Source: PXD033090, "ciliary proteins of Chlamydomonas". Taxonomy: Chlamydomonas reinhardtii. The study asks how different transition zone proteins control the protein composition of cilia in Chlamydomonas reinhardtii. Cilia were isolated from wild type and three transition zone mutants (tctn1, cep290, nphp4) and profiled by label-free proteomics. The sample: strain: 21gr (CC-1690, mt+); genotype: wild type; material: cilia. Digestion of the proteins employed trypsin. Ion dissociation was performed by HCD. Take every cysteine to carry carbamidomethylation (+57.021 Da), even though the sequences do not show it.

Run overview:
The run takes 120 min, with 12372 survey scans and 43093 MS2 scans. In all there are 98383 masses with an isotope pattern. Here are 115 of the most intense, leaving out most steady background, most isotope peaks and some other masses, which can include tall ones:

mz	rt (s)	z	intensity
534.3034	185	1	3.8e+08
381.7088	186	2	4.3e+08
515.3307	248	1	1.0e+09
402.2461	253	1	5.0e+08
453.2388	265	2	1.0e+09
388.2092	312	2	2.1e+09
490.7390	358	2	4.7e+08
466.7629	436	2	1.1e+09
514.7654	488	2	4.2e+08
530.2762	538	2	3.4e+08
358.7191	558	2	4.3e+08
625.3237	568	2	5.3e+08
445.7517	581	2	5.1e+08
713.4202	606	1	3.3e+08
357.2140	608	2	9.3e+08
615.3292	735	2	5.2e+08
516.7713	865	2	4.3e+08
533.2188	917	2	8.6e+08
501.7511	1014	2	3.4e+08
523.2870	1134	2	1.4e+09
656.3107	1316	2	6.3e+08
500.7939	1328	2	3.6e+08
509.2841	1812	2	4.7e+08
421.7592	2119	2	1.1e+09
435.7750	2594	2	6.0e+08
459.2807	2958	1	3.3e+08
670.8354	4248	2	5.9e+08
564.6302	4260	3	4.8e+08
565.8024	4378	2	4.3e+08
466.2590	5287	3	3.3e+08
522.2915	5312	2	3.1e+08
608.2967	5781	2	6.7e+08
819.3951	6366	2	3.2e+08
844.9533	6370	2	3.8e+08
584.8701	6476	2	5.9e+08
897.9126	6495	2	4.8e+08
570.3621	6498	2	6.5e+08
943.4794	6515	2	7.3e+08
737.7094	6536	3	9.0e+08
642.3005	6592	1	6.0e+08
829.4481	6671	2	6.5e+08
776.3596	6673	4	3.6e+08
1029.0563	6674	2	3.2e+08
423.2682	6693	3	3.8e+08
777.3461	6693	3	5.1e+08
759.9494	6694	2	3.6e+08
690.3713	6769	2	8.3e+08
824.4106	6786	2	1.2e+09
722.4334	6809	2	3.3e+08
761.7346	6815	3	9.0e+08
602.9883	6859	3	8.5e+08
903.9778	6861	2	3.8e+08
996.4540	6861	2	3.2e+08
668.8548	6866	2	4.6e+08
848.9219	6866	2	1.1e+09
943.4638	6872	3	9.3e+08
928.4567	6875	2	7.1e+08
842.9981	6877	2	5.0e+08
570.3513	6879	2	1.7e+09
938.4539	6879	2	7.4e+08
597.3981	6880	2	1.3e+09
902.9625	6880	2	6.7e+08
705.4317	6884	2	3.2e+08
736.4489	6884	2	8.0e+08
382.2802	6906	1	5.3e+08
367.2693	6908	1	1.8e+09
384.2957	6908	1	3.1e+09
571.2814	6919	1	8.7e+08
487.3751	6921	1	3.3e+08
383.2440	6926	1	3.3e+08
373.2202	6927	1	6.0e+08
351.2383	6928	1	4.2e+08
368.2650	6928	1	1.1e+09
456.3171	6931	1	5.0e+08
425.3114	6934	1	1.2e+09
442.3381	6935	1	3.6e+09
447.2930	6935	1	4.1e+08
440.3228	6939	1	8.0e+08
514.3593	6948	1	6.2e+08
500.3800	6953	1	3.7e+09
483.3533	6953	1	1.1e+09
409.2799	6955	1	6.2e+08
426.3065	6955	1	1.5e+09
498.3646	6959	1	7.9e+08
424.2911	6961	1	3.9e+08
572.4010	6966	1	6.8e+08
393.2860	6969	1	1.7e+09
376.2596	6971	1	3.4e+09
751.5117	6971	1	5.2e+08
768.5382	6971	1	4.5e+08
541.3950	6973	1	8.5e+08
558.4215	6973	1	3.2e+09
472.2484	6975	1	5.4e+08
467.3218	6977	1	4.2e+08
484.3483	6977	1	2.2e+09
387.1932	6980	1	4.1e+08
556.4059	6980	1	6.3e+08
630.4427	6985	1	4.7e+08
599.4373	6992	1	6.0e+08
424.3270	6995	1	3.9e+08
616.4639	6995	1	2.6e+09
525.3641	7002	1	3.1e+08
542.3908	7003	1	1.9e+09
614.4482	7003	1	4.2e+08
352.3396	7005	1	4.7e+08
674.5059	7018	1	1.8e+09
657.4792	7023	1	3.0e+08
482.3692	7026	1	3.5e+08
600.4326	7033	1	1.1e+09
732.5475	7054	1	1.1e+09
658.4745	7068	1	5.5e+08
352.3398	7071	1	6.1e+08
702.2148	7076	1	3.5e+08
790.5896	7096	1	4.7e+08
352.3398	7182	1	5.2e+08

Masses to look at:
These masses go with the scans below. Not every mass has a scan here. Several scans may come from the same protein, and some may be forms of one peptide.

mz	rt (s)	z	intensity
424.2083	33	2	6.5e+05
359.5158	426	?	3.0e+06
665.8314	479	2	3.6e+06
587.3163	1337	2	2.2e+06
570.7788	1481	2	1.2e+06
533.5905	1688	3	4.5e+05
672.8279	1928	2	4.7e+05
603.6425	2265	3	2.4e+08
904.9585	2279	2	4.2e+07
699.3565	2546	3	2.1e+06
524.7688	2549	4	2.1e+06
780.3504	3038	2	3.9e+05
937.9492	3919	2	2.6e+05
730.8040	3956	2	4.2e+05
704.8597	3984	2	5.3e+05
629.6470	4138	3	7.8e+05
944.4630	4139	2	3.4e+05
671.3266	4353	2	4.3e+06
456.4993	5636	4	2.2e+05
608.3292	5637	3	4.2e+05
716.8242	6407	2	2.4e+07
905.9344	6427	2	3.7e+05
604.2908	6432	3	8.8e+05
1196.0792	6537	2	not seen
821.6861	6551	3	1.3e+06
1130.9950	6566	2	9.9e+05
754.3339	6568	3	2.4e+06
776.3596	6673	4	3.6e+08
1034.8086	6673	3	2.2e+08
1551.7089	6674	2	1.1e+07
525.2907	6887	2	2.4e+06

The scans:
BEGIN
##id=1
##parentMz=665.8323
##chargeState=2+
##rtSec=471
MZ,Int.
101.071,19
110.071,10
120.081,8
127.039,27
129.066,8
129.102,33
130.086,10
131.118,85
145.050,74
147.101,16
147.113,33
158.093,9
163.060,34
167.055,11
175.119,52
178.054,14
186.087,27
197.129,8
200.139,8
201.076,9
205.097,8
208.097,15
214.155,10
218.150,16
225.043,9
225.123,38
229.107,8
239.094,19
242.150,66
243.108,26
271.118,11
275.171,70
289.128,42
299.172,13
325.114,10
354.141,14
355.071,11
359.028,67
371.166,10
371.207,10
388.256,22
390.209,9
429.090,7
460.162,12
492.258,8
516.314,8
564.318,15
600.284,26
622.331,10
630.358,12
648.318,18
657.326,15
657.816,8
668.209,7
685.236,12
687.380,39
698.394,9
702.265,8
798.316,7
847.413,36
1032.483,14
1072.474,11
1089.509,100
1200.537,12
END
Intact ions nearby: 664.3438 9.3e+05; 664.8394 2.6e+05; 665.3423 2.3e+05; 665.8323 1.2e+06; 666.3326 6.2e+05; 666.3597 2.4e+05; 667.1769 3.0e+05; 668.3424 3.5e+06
Candidate peptides:
- IQGGQCGNQIGAK | 99%
Peaks accounted for: Q immonium at 101.071 | y1-H2O at 129.102 | y1-NH3 at 130.086 | y1 at 147.113 | y2-H2O at 200.139 | a2 at 214.155 | y2 at 218.150 | b2-NH3 at 225.123 | b2 at 242.150 | internal-QGG at 243.108 | y3 at 275.171 | b3 at 299.172 | internal-QGGQ at 371.166 | y4 at 388.256 | internal-QCGN at 460.162 | y5 at 516.314 | y6 at 630.358 | y7 at 687.380 | b8-NH3 at 798.316 | y8 at 847.413 | y10 at 1032.483 | y11 at 1089.509 | y12-NH3 at 1200.537

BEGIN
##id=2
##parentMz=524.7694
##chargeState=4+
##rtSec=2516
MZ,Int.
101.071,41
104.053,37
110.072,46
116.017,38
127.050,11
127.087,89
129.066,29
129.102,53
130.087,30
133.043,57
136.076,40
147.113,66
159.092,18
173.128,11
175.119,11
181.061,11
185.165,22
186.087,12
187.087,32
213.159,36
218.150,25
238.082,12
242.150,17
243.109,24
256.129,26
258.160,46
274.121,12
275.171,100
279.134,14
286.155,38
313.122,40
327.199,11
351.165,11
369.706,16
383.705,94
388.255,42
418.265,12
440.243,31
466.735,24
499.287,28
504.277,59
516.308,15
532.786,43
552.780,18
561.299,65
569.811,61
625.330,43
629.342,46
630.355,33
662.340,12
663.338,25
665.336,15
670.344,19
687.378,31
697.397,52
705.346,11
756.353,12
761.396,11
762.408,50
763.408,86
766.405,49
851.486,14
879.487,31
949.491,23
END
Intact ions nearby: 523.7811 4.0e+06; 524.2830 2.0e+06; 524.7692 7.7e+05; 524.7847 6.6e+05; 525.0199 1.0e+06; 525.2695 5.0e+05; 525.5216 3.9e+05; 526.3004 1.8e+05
Relative to scan 1, the neutral mass is about 765.40 Da heavier. Shared peaks include scan 1's y1, y2, y3, y4, y5, y6 and y7.
Candidate peptides:
- MREIVHIQGGQCGNQIGAK | 99%
Peaks accounted for: Q immonium at 101.071 | M immonium at 104.053 | H immonium at 110.072 | internal-GA at 129.066 | y1-H2O at 129.102 | y1-NH3 at 130.087 | C(cam) immonium at 133.043 | y1 at 147.113 | internal-IV-CO at 185.165 | internal-QG at 186.087 | internal-IV at 213.159 | y2 at 218.150 | internal-IQ at 242.150 | internal-NQ at 243.109 | y3 at 275.171 | b6++ at 383.705 | y4 at 388.255 | b7++ at 440.243 | y5-NH3 at 499.287 | b8++ at 504.277 | y5 at 516.308 | b9++ at 532.786 | b10-NH3++ at 552.780 | b10++ at 561.299 | b11++ at 625.330 | b5 at 629.342 | y6 at 630.355 | y7-NH3 at 670.344 | y7 at 687.378 | b12++ at 705.346 | b6 at 766.405 | a7 at 851.486 | b7 at 879.487

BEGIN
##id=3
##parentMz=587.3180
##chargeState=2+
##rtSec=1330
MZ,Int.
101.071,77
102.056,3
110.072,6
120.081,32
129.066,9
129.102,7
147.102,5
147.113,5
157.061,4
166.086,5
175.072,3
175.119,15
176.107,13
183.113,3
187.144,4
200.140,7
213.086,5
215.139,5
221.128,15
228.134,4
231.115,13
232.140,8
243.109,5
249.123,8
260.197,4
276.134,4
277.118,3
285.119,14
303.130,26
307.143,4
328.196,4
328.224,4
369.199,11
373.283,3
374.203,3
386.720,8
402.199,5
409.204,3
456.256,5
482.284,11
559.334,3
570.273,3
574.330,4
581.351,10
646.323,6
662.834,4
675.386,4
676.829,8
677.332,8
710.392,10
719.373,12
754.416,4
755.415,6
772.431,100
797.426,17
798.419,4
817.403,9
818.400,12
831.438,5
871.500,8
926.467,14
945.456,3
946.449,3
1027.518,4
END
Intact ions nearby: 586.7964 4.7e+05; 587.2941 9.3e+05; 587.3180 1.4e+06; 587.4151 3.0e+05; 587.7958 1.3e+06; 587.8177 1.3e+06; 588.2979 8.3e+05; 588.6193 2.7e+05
Candidate peptides:
- SSQVPTGTLGAR | 99%
Peaks accounted for: Q immonium at 101.071 | b2-H2O at 157.061 | b2 at 175.072 | y1 at 175.119 | b3-H2O at 285.119 | b3 at 303.130 | a4 at 374.203 | y8++ at 386.720 | b4 at 402.199 | y6 at 574.330 | y8-H2O at 754.416 | y8 at 772.431 | y9 at 871.500
Another precursor seems to contribute: FTESEVIHGR/2 at m/z 587.79, with y2 at 232.140 | b2 at 249.123 | y3 at 369.199 | y4 at 482.284 | y5 at 581.351 | y6 at 710.392 | y7 at 797.426 | y8 at 926.467 | y9 at 1027.518

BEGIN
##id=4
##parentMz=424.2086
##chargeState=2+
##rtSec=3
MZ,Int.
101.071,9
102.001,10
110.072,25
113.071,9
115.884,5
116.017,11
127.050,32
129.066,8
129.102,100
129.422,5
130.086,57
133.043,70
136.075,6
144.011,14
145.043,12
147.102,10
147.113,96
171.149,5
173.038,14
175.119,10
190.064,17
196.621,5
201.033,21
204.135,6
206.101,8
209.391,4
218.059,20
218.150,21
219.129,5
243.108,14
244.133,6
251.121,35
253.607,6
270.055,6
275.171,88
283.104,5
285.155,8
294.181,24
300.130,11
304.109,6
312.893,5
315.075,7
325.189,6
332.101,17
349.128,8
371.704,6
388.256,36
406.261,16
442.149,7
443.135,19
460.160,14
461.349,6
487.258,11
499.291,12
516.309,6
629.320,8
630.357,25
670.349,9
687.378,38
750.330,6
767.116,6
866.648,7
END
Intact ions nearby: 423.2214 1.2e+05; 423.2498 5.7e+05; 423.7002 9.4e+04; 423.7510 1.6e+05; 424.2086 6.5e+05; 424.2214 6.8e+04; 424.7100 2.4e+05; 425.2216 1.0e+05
Compared with scan 1, the neutral mass is about 483.25 Da lighter. Shared peaks include that scan's y1, y2, y3, y4, y5, y6 and y7.
Candidate peptides:
- CGNQIGAK | 99%
Peaks accounted for: Q immonium at 101.071 | internal-GA at 129.066 | y1-H2O at 129.102 | y1-NH3 at 130.086 | a1 at 133.043 | y1 at 147.113 | a2 at 190.064 | b2 at 218.059 | y2 at 218.150 | internal-NQ at 243.108 | y3 at 275.171 | internal-GNQ at 300.130 | a3 at 304.109 | b3-NH3 at 315.075 | b3 at 332.101 | y4 at 388.256 | b4-H2O at 442.149 | b4-NH3 at 443.135 | b4 at 460.160 | y5-NH3 at 499.291 | y5 at 516.309 | y6 at 630.357 | y7-NH3 at 670.349 | y7 at 687.378

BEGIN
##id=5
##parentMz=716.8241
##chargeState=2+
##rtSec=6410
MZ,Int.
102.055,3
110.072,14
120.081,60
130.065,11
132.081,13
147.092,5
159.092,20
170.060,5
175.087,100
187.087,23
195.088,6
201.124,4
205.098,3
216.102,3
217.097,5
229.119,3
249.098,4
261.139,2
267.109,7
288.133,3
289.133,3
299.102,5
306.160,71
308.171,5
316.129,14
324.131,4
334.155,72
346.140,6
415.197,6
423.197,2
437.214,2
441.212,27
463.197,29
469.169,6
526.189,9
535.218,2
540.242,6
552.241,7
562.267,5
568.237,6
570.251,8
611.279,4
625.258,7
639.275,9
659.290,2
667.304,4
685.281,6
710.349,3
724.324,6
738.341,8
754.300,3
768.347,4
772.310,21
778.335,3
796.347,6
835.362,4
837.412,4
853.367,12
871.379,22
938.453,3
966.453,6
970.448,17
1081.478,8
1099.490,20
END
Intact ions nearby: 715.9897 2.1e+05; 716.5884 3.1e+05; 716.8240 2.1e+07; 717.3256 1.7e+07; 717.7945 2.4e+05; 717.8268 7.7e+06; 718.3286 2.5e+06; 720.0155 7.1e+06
Candidate peptides:
- FWEVVSDEHGID | 99%
Peaks accounted for: E immonium at 102.055 | H immonium at 110.072 | F immonium at 120.081 | W immonium at 159.092 | internal-HG at 195.088 | y2-H2O at 229.119 | internal-EH-H2O at 249.098 | internal-EH at 267.109 | internal-WE-CO at 288.133 | a2 at 306.160 | internal-HGI at 308.171 | internal-WE at 316.129 | internal-EHG at 324.131 | b2 at 334.155 | internal-WEV at 415.197 | y4-H2O at 423.197 | internal-EHGI at 437.214 | y4 at 441.212 | b3 at 463.197 | internal-SDEH at 469.169 | y5-H2O at 552.241 | b4 at 562.267 | y5 at 570.251 | y6 at 685.281 | y7-H2O at 754.300 | y7 at 772.310 | y8-H2O at 853.367 | y8 at 871.379 | y9 at 970.448 | y10-H2O at 1081.478 | y10 at 1099.490

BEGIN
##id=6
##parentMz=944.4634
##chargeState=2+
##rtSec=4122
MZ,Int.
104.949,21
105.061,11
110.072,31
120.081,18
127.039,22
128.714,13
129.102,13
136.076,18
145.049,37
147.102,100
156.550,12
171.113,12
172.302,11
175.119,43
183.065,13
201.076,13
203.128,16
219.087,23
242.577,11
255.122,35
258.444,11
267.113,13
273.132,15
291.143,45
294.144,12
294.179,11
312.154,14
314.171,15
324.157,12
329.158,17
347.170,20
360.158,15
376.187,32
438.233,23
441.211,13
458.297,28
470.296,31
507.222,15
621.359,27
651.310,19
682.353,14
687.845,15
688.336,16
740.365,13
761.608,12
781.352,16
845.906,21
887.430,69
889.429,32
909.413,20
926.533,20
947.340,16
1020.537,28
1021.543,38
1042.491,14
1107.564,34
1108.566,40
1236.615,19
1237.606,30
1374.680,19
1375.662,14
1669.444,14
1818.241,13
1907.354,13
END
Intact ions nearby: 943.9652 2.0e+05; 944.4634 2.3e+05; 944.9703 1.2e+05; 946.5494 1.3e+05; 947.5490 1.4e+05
Candidate peptides:
- VVDEAHESPISSIAYN[Deamidated]R | 75%
- none of these | 25%
Peaks accounted for: H immonium at 110.072 | Y immonium at 136.076 | y1 at 175.119 | b3 at 314.171 | y4-NH3 at 507.222 | b6 at 651.310 | y12++ at 687.845 | y9 at 1021.543 | y10 at 1108.566 | y11 at 1237.606 | y12 at 1374.680

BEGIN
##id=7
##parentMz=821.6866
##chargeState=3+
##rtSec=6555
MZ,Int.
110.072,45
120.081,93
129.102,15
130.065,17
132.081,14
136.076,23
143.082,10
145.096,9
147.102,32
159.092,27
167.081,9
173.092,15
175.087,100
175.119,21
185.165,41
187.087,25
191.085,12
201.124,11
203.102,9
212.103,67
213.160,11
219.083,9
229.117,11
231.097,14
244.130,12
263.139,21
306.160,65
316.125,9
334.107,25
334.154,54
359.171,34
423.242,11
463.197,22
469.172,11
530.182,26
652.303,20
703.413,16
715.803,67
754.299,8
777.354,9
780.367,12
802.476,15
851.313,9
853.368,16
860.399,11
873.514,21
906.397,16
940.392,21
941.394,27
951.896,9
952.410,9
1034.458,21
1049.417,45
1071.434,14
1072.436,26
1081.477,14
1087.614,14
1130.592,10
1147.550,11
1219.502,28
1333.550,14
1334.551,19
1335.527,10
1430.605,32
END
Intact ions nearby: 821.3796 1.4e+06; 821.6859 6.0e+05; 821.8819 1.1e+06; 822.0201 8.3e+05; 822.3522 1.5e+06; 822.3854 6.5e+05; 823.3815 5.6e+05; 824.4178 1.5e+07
Candidate peptides:
- FWEVVSDEHGIDPTGTYHGDSD | 85%
- none of these | 15%
Peaks accounted for: H immonium at 110.072 | F immonium at 120.081 | Y immonium at 136.076 | W immonium at 159.092 | a2 at 306.160 | b2 at 334.154 | b3 at 463.197 | y5 at 530.182 | y8 at 851.313 | y10 at 1049.417 | y13 at 1334.551

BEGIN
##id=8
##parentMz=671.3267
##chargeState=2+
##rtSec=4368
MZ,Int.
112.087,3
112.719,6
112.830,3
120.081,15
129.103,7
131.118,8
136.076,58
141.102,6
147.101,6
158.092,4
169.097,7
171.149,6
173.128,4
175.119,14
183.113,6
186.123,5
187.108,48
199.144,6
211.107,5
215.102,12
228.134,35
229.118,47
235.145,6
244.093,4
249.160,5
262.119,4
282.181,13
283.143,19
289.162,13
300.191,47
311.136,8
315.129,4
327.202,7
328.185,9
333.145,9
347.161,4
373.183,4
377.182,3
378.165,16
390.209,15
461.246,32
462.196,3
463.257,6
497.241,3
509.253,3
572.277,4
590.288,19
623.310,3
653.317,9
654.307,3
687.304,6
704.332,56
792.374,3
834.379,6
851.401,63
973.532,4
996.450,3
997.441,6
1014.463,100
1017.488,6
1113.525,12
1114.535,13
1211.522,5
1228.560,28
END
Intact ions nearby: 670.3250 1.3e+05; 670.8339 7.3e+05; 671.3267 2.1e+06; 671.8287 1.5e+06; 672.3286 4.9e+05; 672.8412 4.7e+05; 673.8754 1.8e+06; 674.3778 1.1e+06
Candidate peptides:
- IN[Deamidated]VYFNEATGGR | 99%
Peaks accounted for: R-NH3 immonium at 112.087 | F immonium at 120.081 | Y immonium at 136.076 | y1-NH3 at 158.092 | y1 at 175.119 | internal-N[Deamidated]V-CO at 187.108 | b2-H2O at 211.107 | internal-N[Deamidated]V at 215.102 | b2 at 229.118 | internal-NE at 244.093 | internal-FN at 262.119 | y3 at 289.162 | a3 at 300.191 | internal-NEA at 315.129 | b3 at 328.185 | y4-NH3 at 373.183 | internal-N[Deamidated]VY at 378.165 | y4 at 390.209 | y5 at 461.246 | internal-FNEA at 462.196 | y6-H2O at 572.277 | y6 at 590.288 | y7-NH3 at 687.304 | y7 at 704.332 | y8-NH3 at 834.379 | y8 at 851.401 | y9-H2O at 996.450 | y9-NH3 at 997.441 | y9 at 1014.463 | y10 at 1113.525 | y10 isotope at 1114.535 | y11-NH3 at 1211.522 | y11 at 1228.560

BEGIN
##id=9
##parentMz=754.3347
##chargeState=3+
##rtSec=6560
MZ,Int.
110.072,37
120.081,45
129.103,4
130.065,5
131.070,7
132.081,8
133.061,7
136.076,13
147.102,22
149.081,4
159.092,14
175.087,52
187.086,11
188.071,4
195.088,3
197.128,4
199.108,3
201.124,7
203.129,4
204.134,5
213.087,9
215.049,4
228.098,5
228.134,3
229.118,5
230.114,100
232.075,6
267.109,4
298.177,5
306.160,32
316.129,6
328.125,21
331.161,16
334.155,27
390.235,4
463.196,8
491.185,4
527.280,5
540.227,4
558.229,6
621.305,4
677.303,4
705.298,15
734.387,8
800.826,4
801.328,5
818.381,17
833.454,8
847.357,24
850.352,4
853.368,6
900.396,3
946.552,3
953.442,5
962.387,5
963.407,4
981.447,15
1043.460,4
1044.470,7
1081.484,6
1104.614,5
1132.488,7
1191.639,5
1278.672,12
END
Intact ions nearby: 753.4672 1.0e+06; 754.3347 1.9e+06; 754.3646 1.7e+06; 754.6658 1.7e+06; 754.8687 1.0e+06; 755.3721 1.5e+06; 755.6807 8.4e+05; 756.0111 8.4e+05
Against scan 7, the neutral mass is about 202.06 Da lighter. Shared peaks include that scan's b2 and b3. Moved by the same mass: that scan's y5 to 328.125 (y3 here), y10 to 847.357 (y8 here), y13 to 1132.488 (y11 here).
Candidate peptides:
- FWEVVSDEHGIDPTGTYHGD | 90%
Peaks accounted for: H immonium at 110.072 | F immonium at 120.081 | Y immonium at 136.076 | W immonium at 159.092 | a2 at 306.160 | y6-H2O++ at 316.129 | y3 at 328.125 | b2 at 334.155 | b3 at 463.196 | y4 at 491.185 | y15++ at 800.826 | y15++ isotope at 801.328 | y8 at 847.357 | y16++ at 850.352 | y9 at 962.387 | y11 at 1132.488

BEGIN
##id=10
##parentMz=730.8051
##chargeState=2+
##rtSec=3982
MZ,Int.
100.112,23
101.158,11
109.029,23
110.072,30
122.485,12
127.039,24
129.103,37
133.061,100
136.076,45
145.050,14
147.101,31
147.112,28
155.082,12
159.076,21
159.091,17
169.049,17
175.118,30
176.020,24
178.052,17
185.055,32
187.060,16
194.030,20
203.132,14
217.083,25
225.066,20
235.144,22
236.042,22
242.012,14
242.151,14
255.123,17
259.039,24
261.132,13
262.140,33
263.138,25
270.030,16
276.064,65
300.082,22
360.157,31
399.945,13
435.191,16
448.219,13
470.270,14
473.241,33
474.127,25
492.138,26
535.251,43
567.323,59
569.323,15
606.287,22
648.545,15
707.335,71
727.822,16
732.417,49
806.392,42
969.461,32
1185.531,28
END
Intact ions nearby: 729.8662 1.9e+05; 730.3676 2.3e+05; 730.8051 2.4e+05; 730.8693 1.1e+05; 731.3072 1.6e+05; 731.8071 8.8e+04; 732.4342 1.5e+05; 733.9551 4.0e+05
Candidate peptides:
- DCDTYVTASWDK | 99%
Peaks accounted for: y1-H2O at 129.103 | Y immonium at 136.076 | y1 at 147.112 | W immonium at 159.091 | y2 at 262.140 | b2 at 276.064 | y3 at 448.219 | b4-H2O at 474.127 | b4 at 492.138 | y4 at 535.251 | y5 at 606.287 | y6 at 707.335 | y8 at 969.461 | y10 at 1185.531

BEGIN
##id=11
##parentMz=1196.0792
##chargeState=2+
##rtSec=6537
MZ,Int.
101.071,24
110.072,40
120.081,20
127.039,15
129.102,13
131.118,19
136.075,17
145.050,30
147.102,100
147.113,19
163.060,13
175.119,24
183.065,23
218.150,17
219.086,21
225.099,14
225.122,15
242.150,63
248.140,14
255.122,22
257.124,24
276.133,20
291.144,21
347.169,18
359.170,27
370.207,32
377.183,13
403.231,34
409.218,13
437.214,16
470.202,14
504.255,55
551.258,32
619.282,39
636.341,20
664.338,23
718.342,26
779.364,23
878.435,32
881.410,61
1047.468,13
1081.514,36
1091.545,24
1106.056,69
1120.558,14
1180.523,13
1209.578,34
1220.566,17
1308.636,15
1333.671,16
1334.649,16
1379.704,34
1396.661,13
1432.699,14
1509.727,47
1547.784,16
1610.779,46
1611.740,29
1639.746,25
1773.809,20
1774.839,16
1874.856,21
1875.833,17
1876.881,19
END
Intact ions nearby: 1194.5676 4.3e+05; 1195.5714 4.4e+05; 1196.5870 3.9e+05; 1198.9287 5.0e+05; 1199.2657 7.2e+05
Candidate peptides:
- LQQFTYTGGSVQSIYVDNTNR | 99%
Peaks accounted for: Q immonium at 101.071 | F immonium at 120.081 | Y immonium at 136.075 | y1 at 175.119 | b2-NH3 at 225.122 | b2 at 242.150 | internal-QFT-H2O at 359.170 | b3 at 370.207 | internal-QFT at 377.183 | y4 at 504.255 | y5 at 619.282 | y6 at 718.342 | y16-H2O++ at 878.435 | y7 at 881.410 | y9 at 1081.514 | y10 at 1209.578 | y11 at 1308.636 | y14 at 1509.727 | y15 at 1610.779 | y16 at 1773.809 | y17 at 1874.856

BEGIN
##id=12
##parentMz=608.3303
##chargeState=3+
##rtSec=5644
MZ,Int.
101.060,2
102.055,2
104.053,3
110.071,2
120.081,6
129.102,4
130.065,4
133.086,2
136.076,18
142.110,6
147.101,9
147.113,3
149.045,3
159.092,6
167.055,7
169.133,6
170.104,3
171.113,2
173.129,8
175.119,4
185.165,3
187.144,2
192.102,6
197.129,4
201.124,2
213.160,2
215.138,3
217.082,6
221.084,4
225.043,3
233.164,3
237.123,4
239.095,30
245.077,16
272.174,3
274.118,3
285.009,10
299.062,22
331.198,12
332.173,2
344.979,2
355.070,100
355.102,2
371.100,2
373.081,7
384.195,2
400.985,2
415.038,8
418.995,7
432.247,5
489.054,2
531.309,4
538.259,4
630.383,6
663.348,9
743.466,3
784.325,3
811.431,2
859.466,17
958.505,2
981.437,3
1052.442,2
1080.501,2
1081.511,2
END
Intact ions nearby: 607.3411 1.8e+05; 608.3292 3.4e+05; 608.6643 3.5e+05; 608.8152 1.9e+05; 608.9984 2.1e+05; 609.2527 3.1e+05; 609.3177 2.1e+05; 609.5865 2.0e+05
Candidate peptides:
- KHEDWVEGVIVVTPSK | 90%
Peaks accounted for: E immonium at 102.055 | H immonium at 110.071 | y1-H2O at 129.102 | y1 at 147.113 | W immonium at 159.092 | y3 at 331.198 | y4 at 432.247 | y5 at 531.309 | y6 at 630.383 | y7 at 743.466 | b8 at 981.437 | b9 at 1080.501 | b9 isotope at 1081.511

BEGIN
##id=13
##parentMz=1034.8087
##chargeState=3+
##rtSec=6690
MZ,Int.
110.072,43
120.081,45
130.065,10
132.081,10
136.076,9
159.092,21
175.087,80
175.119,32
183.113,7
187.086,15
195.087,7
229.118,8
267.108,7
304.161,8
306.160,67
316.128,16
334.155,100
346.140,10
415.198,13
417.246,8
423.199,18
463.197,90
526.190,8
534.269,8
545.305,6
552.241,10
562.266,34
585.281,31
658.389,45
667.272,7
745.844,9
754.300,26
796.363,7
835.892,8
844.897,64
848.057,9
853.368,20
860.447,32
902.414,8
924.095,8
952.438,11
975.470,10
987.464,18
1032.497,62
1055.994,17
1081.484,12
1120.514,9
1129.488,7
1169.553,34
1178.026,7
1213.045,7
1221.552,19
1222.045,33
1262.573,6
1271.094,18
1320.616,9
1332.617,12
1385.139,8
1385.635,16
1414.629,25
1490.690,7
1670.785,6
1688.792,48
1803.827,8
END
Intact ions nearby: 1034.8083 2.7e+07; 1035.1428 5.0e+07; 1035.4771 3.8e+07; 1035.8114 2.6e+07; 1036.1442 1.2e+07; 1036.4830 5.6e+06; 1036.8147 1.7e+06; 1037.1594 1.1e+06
Relative to scan 7, this peptide measures about 639.37 Da heavier. Shared peaks include that scan's b2 and b3. Shifted by that mass: scan 7's y5 to 1169.553 (y10 here), y8 to 1490.690 (y13 here), y10 to 1688.792 (y15 here).
Candidate peptides:
- FWEVVSDEHGIDPTGTYHGDSDLQLER | 99%
Peaks accounted for: H immonium at 110.072 | F immonium at 120.081 | Y immonium at 136.076 | W immonium at 159.092 | y1 at 175.119 | internal-HG at 195.087 | internal-EV at 229.118 | internal-EH at 267.108 | y2 at 304.161 | a2 at 306.160 | internal-WE at 316.128 | b2 at 334.155 | internal-WEV at 415.198 | y3 at 417.246 | internal-HGID at 423.199 | b3 at 463.197 | a4 at 534.269 | y4 at 545.305 | b4 at 562.266 | y10++ at 585.281 | y5 at 658.389 | y13++ at 745.844 | y15-H2O++ at 835.892 | y15++ at 844.897 | y7 at 860.447 | y16++ at 902.414 | y8 at 975.470 | y18++ at 987.464 | y9 at 1032.497 | y19++ at 1055.994 | y20++ at 1120.514 | b9 at 1129.488 | y10 at 1169.553 | y21++ at 1178.026 | y22++ at 1221.552 | y22++ isotope at 1222.045 | y23-NH3++ at 1262.573 | y24++ at 1320.616 | y11 at 1332.617 | y25++ at 1385.139 | y25++ isotope at 1385.635 | b12 at 1414.629 | y13 at 1490.690 | y15-H2O at 1670.785 | y15 at 1688.792 | y16 at 1803.827

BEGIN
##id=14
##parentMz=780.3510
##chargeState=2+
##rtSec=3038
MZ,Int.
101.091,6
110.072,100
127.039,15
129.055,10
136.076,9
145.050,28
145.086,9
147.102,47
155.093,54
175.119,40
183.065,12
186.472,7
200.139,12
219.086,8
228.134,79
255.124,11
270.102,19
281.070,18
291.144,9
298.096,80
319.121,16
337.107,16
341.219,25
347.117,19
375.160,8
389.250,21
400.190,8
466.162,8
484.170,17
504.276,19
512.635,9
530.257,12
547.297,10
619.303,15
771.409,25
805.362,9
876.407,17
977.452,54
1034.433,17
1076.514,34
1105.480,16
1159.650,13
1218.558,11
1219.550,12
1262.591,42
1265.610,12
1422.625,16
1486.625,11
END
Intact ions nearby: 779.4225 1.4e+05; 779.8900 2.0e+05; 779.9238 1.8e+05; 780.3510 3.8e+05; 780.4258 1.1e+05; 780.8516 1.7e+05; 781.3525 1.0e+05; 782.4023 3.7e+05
Candidate peptides:
- HCWVTAADDDTIR | 99%
Peaks accounted for: H immonium at 110.072 | y1 at 175.119 | a2 at 270.102 | b2 at 298.096 | internal-CW-CO at 319.121 | internal-CW at 347.117 | y3 at 389.250 | b3-H2O at 466.162 | b3 at 484.170 | y4 at 504.276 | y10-NH3++ at 530.257 | y5 at 619.303 | y7 at 805.362 | y8 at 876.407 | y9 at 977.452 | y10 at 1076.514 | y11 at 1262.591 | y12 at 1422.625

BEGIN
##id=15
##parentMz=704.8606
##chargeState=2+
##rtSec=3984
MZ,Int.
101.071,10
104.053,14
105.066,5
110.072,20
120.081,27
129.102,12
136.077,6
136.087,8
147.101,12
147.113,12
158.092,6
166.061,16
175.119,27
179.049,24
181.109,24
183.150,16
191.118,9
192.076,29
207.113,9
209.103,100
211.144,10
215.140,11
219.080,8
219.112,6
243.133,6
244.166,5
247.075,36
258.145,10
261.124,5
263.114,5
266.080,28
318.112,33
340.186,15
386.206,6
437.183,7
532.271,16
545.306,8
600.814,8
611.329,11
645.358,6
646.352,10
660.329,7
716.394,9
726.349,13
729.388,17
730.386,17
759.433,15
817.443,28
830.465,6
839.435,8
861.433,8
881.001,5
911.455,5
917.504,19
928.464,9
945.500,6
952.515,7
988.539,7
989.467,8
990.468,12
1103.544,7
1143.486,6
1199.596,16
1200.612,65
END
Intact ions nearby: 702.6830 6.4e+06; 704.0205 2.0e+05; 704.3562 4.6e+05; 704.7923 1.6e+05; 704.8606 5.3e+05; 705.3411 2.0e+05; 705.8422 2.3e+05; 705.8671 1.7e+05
Candidate peptides:
- AHPLEMPSALADR via the M+1 peak | 75%
- none of these | 25%
Peaks accounted for: M immonium at 104.053 | H immonium at 110.072 | y1-NH3 at 158.092 | y1 at 175.119 | a2 at 181.109 | b2 at 209.103 | internal-PLE at 340.186 | y5 at 545.306 | y12-NH3++ at 660.329 | y7 at 729.388 | y7 isotope at 730.386 | y9 at 989.467 | y9 isotope at 990.468 | y11 at 1199.596

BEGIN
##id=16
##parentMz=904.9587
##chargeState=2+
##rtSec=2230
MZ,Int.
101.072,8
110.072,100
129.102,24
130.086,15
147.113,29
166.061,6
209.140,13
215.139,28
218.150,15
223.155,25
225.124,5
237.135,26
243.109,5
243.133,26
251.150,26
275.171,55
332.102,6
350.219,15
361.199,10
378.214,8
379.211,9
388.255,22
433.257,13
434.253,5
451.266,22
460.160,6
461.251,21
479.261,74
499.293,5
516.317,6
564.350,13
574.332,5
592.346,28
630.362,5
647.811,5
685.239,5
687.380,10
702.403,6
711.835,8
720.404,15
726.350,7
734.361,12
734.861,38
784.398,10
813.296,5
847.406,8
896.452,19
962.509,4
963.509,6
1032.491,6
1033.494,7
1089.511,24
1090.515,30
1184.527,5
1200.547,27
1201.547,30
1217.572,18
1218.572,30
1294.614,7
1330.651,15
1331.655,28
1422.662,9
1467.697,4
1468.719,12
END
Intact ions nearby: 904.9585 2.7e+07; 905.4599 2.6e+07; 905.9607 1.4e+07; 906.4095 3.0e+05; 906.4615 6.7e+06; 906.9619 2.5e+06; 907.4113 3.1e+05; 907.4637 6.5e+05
Relative to scan 2, the neutral mass is about 287.15 Da lighter. Recurring here: scan 2's y1, y2, y3, y4, y5, y6 and y7. Moved by the same mass: that scan's b6 to 479.261 (b4 here), b7 to 592.346 (b5 here).
Candidate peptides:
- EIVHIQGGQCGNQIGAK | 99%
Peaks accounted for: Q immonium at 101.072 | H immonium at 110.072 | y1-H2O at 129.102 | y1-NH3 at 130.086 | y1 at 147.113 | internal-VH-CO at 209.140 | a2 at 215.139 | y2 at 218.150 | internal-HI-CO at 223.155 | b2-H2O at 225.124 | internal-VH at 237.135 | internal-NQ at 243.109 | b2 at 243.133 | internal-HI at 251.150 | y3 at 275.171 | internal-CGN at 332.102 | internal-IVH at 350.219 | internal-HIQ at 379.211 | y4 at 388.255 | a4 at 451.266 | internal-QCGN at 460.160 | b4-H2O at 461.251 | b4 at 479.261 | y5-NH3 at 499.293 | y5 at 516.317 | a5 at 564.350 | b5-H2O at 574.332 | b5 at 592.346 | y6 at 630.362 | y7 at 687.380 | b6 at 720.404 | y14++ at 734.361 | y8 at 847.406 | precursor-NH3++ at 896.452 | b9 at 962.509 | y10 at 1032.491 | y10 isotope at 1033.494 | y11 at 1089.511 | y11 isotope at 1090.515 | y12-NH3 at 1200.547 | y12-NH3 isotope at 1201.547 | y12 at 1217.572 | y13 at 1330.651

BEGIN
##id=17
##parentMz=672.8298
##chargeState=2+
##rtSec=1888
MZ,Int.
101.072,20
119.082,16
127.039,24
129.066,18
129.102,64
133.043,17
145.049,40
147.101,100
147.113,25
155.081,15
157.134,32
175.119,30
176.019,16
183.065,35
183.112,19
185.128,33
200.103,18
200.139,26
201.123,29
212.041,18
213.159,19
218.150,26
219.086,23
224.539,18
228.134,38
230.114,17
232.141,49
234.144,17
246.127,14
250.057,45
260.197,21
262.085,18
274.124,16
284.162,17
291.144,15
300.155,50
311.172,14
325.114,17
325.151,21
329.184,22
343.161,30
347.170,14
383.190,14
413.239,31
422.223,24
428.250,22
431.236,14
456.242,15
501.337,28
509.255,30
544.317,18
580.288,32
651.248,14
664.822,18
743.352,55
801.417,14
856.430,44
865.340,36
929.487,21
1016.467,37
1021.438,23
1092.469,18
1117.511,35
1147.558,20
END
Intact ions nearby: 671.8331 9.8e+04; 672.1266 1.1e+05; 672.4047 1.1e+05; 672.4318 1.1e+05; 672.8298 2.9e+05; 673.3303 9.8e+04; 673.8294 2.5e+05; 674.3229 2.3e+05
Candidate peptides:
- GAVTCLAYSSTSK | 98%
Peaks accounted for: a2 at 101.072 | b2 at 129.066 | y1-H2O at 129.102 | C(cam) immonium at 133.043 | y1 at 147.113 | a3 at 200.139 | b3 at 228.134 | y2 at 234.144 | b4-H2O at 311.172 | b4 at 329.184 | y4 at 422.223 | y5 at 509.255 | y7 at 743.352 | y8 at 856.430 | y9 at 1016.467 | y10 at 1117.511

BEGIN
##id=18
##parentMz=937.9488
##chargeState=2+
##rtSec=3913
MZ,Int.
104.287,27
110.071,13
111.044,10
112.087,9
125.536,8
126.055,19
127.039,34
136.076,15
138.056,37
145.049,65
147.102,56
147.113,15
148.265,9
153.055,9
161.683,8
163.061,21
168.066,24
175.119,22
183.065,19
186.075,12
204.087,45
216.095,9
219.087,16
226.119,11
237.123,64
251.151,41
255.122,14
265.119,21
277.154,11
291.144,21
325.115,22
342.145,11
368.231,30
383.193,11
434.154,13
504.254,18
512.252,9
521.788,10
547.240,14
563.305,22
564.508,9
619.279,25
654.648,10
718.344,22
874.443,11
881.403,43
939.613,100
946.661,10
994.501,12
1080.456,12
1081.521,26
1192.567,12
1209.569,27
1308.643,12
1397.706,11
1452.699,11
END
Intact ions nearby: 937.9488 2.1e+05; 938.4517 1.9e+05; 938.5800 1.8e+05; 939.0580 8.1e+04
Against scan 11, the neutral mass is about 516.26 Da lighter. The peaks in common include that scan's y1, y4, y5, y6, y9, y10 and y11.
Candidate peptides:
- TYTGGSVQSIYVDNTNR | 99%
Peaks accounted for: R-NH3 immonium at 112.087 | Y immonium at 136.076 | y1 at 175.119 | a2 at 237.123 | b2 at 265.119 | y4 at 504.254 | y5 at 619.279 | y6 at 718.344 | b9 at 881.403 | b10 at 994.501 | y9 at 1081.521 | y10-NH3 at 1192.567 | y10 at 1209.569 | y11 at 1308.643 | y13 at 1452.699

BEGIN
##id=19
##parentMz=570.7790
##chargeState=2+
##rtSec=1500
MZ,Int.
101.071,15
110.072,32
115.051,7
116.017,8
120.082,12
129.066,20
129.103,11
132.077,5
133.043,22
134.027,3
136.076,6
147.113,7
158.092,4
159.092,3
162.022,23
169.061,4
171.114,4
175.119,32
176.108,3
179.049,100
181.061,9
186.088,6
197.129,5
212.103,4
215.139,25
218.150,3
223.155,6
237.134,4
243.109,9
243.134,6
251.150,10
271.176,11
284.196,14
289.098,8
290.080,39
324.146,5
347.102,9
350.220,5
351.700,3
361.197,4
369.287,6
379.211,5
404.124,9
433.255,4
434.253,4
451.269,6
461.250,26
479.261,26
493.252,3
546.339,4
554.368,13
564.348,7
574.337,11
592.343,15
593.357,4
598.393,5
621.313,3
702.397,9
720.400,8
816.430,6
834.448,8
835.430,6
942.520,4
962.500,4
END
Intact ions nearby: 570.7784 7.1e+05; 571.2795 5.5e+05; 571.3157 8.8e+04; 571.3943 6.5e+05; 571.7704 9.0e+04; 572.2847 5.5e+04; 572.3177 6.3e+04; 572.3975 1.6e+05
Relative to scan 16, this peptide measures about 668.36 Da lighter. The peaks in common include scan 16's b2, b4, b5, b6 and b9. Moved by the same mass: that scan's y8 to 179.049 (y1 here).
Candidate peptides:
- EIVHIQGGQC | 99%
Peaks accounted for: Q immonium at 101.071 | H immonium at 110.072 | internal-GG at 115.051 | C(cam) immonium at 133.043 | internal-QG-CO at 158.092 | y1 at 179.049 | internal-QG at 186.088 | a2 at 215.139 | internal-HI-CO at 223.155 | internal-VH at 237.134 | internal-QGG at 243.109 | b2 at 243.134 | internal-HI at 251.150 | y2-H2O at 289.098 | y2-NH3 at 290.080 | y3-NH3 at 347.102 | internal-IVH at 350.220 | b6-H2O++ at 351.700 | internal-HIQ at 379.211 | y4-NH3 at 404.124 | a4 at 451.269 | b4-H2O at 461.250 | b4 at 479.261 | a5 at 564.348 | b5-H2O at 574.337 | b5 at 592.343 | b6-H2O at 702.397 | b6 at 720.400 | b8-H2O at 816.430 | b8 at 834.448 | b9 at 962.500

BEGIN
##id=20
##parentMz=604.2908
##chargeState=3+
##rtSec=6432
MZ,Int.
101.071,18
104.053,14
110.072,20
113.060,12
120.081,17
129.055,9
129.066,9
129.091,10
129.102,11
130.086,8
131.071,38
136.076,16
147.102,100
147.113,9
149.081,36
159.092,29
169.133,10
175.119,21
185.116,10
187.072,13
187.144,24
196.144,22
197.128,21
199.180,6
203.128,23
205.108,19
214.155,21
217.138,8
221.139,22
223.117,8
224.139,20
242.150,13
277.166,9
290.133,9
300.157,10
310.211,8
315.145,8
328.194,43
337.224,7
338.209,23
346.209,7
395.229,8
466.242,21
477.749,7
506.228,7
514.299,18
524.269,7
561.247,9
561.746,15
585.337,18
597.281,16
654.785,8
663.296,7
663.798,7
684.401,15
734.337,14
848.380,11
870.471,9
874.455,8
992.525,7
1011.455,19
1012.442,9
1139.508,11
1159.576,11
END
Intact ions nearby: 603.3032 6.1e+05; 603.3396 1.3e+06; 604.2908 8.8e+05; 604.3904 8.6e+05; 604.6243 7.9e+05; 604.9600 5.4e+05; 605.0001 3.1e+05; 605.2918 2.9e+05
Candidate peptides:
- QLIMWQYNHMGAYR | 99%
Peaks accounted for: a1 at 101.071 | M immonium at 104.053 | H immonium at 110.072 | Y immonium at 136.076 | W immonium at 159.092 | y1 at 175.119 | a2 at 214.155 | b2-H2O at 224.139 | b2 at 242.150 | b3-H2O at 337.224 | b3-NH3 at 338.209 | y4 at 466.242 | y8++ at 506.228 | y9-NH3++ at 561.746 | y5 at 597.281 | y10-NH3++ at 654.785 | y10++ at 663.296 | y10++ isotope at 663.798 | y6 at 734.337 | y7 at 848.380 | y8 at 1011.455 | y9 at 1139.508

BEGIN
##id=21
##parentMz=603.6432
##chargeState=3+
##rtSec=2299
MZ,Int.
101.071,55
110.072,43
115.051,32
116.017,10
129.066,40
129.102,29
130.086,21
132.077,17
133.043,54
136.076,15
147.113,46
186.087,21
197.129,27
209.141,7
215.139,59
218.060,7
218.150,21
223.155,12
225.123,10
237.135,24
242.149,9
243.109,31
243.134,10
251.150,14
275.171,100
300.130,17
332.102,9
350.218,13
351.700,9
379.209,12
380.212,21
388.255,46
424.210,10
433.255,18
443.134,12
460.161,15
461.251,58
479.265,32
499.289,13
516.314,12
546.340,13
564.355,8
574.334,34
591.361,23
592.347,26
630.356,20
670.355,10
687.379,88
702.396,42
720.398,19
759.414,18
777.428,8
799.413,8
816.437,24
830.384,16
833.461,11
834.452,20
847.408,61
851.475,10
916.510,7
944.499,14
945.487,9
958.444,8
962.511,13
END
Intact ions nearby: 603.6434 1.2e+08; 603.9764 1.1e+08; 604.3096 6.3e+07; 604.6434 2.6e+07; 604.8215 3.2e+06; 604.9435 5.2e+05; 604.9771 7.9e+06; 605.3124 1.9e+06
The same neutral mass as scan 16, in a different charge state. Recurring here: that scan's y1, y2, y3, y4, y5, y6, y7 and y8.
Candidate peptides:
- EIVHIQGGQCGNQIGAK | 99%
Peaks accounted for: Q immonium at 101.071 | H immonium at 110.072 | internal-GG at 115.051 | internal-GA at 129.066 | y1-H2O at 129.102 | y1-NH3 at 130.086 | C(cam) immonium at 133.043 | y1 at 147.113 | internal-QG at 186.087 | internal-VH-CO at 209.141 | a2 at 215.139 | internal-CG at 218.060 | y2 at 218.150 | internal-HI-CO at 223.155 | b2-H2O at 225.123 | internal-VH at 237.135 | internal-IQ at 242.149 | internal-NQ at 243.109 | b2 at 243.134 | internal-HI at 251.150 | y3 at 275.171 | internal-GNQ at 300.130 | internal-CGN at 332.102 | internal-IVH at 350.218 | b6-H2O++ at 351.700 | internal-HIQ at 379.209 | b7-H2O++ at 380.212 | y4 at 388.255 | y8++ at 424.210 | internal-QCGN at 460.161 | b4-H2O at 461.251 | b4 at 479.265 | y5-NH3 at 499.289 | y5 at 516.314 | b5-H2O at 574.334 | b5 at 592.347 | y6 at 630.356 | y7-NH3 at 670.355 | y7 at 687.379 | b6-H2O at 702.396 | b6 at 720.398 | b7-H2O at 759.414 | b7 at 777.428 | b8-H2O at 816.437 | y8-NH3 at 830.384 | b8 at 834.452 | y8 at 847.408 | b9-H2O at 944.499 | b9-NH3 at 945.487 | y9-NH3 at 958.444 | b9 at 962.511

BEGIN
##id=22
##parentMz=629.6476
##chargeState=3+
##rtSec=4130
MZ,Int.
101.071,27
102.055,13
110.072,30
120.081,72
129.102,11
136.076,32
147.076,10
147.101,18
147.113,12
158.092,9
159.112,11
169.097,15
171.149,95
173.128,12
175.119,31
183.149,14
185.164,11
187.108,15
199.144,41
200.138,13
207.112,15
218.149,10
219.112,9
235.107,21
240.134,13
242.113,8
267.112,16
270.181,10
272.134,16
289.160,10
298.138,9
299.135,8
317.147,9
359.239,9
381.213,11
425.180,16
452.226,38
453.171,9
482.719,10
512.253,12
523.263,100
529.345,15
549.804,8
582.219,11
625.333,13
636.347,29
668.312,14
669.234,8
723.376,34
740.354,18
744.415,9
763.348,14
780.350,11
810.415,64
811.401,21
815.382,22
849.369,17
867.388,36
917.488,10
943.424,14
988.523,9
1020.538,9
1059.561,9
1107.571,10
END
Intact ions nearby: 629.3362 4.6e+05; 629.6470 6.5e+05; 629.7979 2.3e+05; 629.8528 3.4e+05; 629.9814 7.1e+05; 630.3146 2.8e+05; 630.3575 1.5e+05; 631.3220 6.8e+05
Candidate peptides:
- VVDEAHESPISSIAYNR | 99%
Peaks accounted for: E immonium at 102.055 | H immonium at 110.072 | Y immonium at 136.076 | y1-NH3 at 158.092 | a2 at 171.149 | y1 at 175.119 | b2 at 199.144 | internal-AY-CO at 207.112 | internal-AY at 235.107 | y2-NH3 at 272.134 | y2 at 289.160 | internal-AHES at 425.180 | y3 at 452.226 | internal-DEAH at 453.171 | b9++ at 482.719 | y4 at 523.263 | y5 at 636.347 | y6 at 723.376 | b7 at 780.350 | y7 at 810.415 | b8-H2O at 849.369 | b8 at 867.388 | y9 at 1020.538 | y10 at 1107.571

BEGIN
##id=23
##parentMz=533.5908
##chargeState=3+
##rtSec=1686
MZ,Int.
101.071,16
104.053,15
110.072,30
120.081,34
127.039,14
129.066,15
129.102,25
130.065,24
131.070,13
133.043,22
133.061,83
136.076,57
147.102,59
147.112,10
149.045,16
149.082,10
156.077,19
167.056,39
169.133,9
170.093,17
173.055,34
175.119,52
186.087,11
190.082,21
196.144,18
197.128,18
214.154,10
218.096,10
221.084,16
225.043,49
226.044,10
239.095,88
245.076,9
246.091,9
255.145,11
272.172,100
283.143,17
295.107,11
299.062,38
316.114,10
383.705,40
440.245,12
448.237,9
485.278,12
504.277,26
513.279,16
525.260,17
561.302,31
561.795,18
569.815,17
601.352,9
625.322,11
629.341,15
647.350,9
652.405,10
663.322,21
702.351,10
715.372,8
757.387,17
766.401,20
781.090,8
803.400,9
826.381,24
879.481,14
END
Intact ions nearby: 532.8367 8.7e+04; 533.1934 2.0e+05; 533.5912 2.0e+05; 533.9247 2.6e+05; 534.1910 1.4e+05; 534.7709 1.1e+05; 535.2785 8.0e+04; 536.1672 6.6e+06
Against scan 2, this peptide measures about 497.30 Da lighter. The peaks in common include that scan's b5, b6, b6++, b7, b7++, b8++, b10++ and b11++. Moved by the same mass: that scan's y6 to 133.061 (y1 here), y7 to 190.082 (y2 here).
Candidate peptides:
- MREIVHIQGGQCGN | 99%
Peaks accounted for: Q immonium at 101.071 | M immonium at 104.053 | H immonium at 110.072 | C(cam) immonium at 133.043 | y1 at 133.061 | y2-NH3 at 173.055 | y2 at 190.082 | b6++ at 383.705 | b7++ at 440.245 | b8++ at 504.277 | b10++ at 561.302 | a5 at 601.352 | b11++ at 625.322 | b5 at 629.341 | b6 at 766.401 | b7 at 879.481

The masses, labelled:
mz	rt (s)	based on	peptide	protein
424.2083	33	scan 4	CGNQIGAK	TUBB1
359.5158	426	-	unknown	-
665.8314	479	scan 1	IQGGQCGNQIGAK	TUBB1
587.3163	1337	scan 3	SSQVPTGTLGAR	Uncharacterized protein (A0A2K3E6T1)
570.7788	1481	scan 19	EIVHIQGGQC	TUBB1
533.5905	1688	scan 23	MREIVHIQGGQCGN	TUBB1
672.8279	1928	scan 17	GAVTCLAYSSTSK	Uncharacterized protein (A0A2K3E6T1)
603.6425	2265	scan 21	EIVHIQGGQCGNQIGAK	TUBB1
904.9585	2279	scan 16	EIVHIQGGQCGNQIGAK	TUBB1
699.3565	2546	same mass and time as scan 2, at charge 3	MREIVHIQGGQCGNQIGAK	TUBB1
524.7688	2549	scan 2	MREIVHIQGGQCGNQIGAK	TUBB1
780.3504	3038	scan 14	HCWVTAADDDTIR	Uncharacterized protein (A0A2K3E6T1)
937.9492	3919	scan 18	TYTGGSVQSIYVDNTNR	Uncharacterized protein (A0A2K3E6T1)
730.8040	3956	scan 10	DCDTYVTASWDK	Uncharacterized protein (A0A2K3E6T1)
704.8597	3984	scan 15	AHPLEMPSALADR via the M+1 peak (uncertain)	Uncharacterized protein (A0A2K3E6T1), if the peptide is right
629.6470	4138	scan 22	VVDEAHESPISSIAYNR	Uncharacterized protein (A0A2K3E6T1)
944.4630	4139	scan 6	VVDEAHESPISSIAYN[Deamidated]R (uncertain)	Uncharacterized protein (A0A2K3E6T1), if the peptide is right
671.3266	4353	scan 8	IN[Deamidated]VYFNEATGGR	TUBB1
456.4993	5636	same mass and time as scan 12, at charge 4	KHEDWVEGVIVVTPSK	Uncharacterized protein (A0A2K3E6T1)
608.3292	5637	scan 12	KHEDWVEGVIVVTPSK	Uncharacterized protein (A0A2K3E6T1)
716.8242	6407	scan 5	FWEVVSDEHGID	TUBB1
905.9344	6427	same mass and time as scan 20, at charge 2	QLIMWQYNHMGAYR	Uncharacterized protein (A0A2K3E6T1)
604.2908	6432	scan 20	QLIMWQYNHMGAYR	Uncharacterized protein (A0A2K3E6T1)
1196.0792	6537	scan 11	LQQFTYTGGSVQSIYVDNTNR	Uncharacterized protein (A0A2K3E6T1)
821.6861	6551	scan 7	FWEVVSDEHGIDPTGTYHGDSD	TUBB1
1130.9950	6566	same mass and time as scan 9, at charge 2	FWEVVSDEHGIDPTGTYHGD	TUBB1
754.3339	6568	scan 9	FWEVVSDEHGIDPTGTYHGD	TUBB1
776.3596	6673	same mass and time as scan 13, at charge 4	FWEVVSDEHGIDPTGTYHGDSDLQLER	TUBB1
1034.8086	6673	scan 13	FWEVVSDEHGIDPTGTYHGDSDLQLER	TUBB1
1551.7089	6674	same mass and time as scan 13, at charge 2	FWEVVSDEHGIDPTGTYHGDSDLQLER	TUBB1
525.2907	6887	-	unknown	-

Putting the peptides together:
- Scans 1, 2, 4, 5, 7, 8, 9, 13, 16, 19, 21 and 23: 11 peptides of Tubulin beta-1/beta-2 chain (TUBB1, P04690). These scans cover residues 1-58 of its 443 residues.
- Scans 3, 10, 11, 12, 14, 17, 18, 20 and 22: 9 peptides of Uncharacterized protein (CHLRE_01g032150v5, A0A2K3E6T1). These scans cover residues 8-24, 58-70, 330-343, 347-362, 609-621, 630-650, 690-701 and 865-876 of its 900 residues. Scans 6 and 15 may belong here too.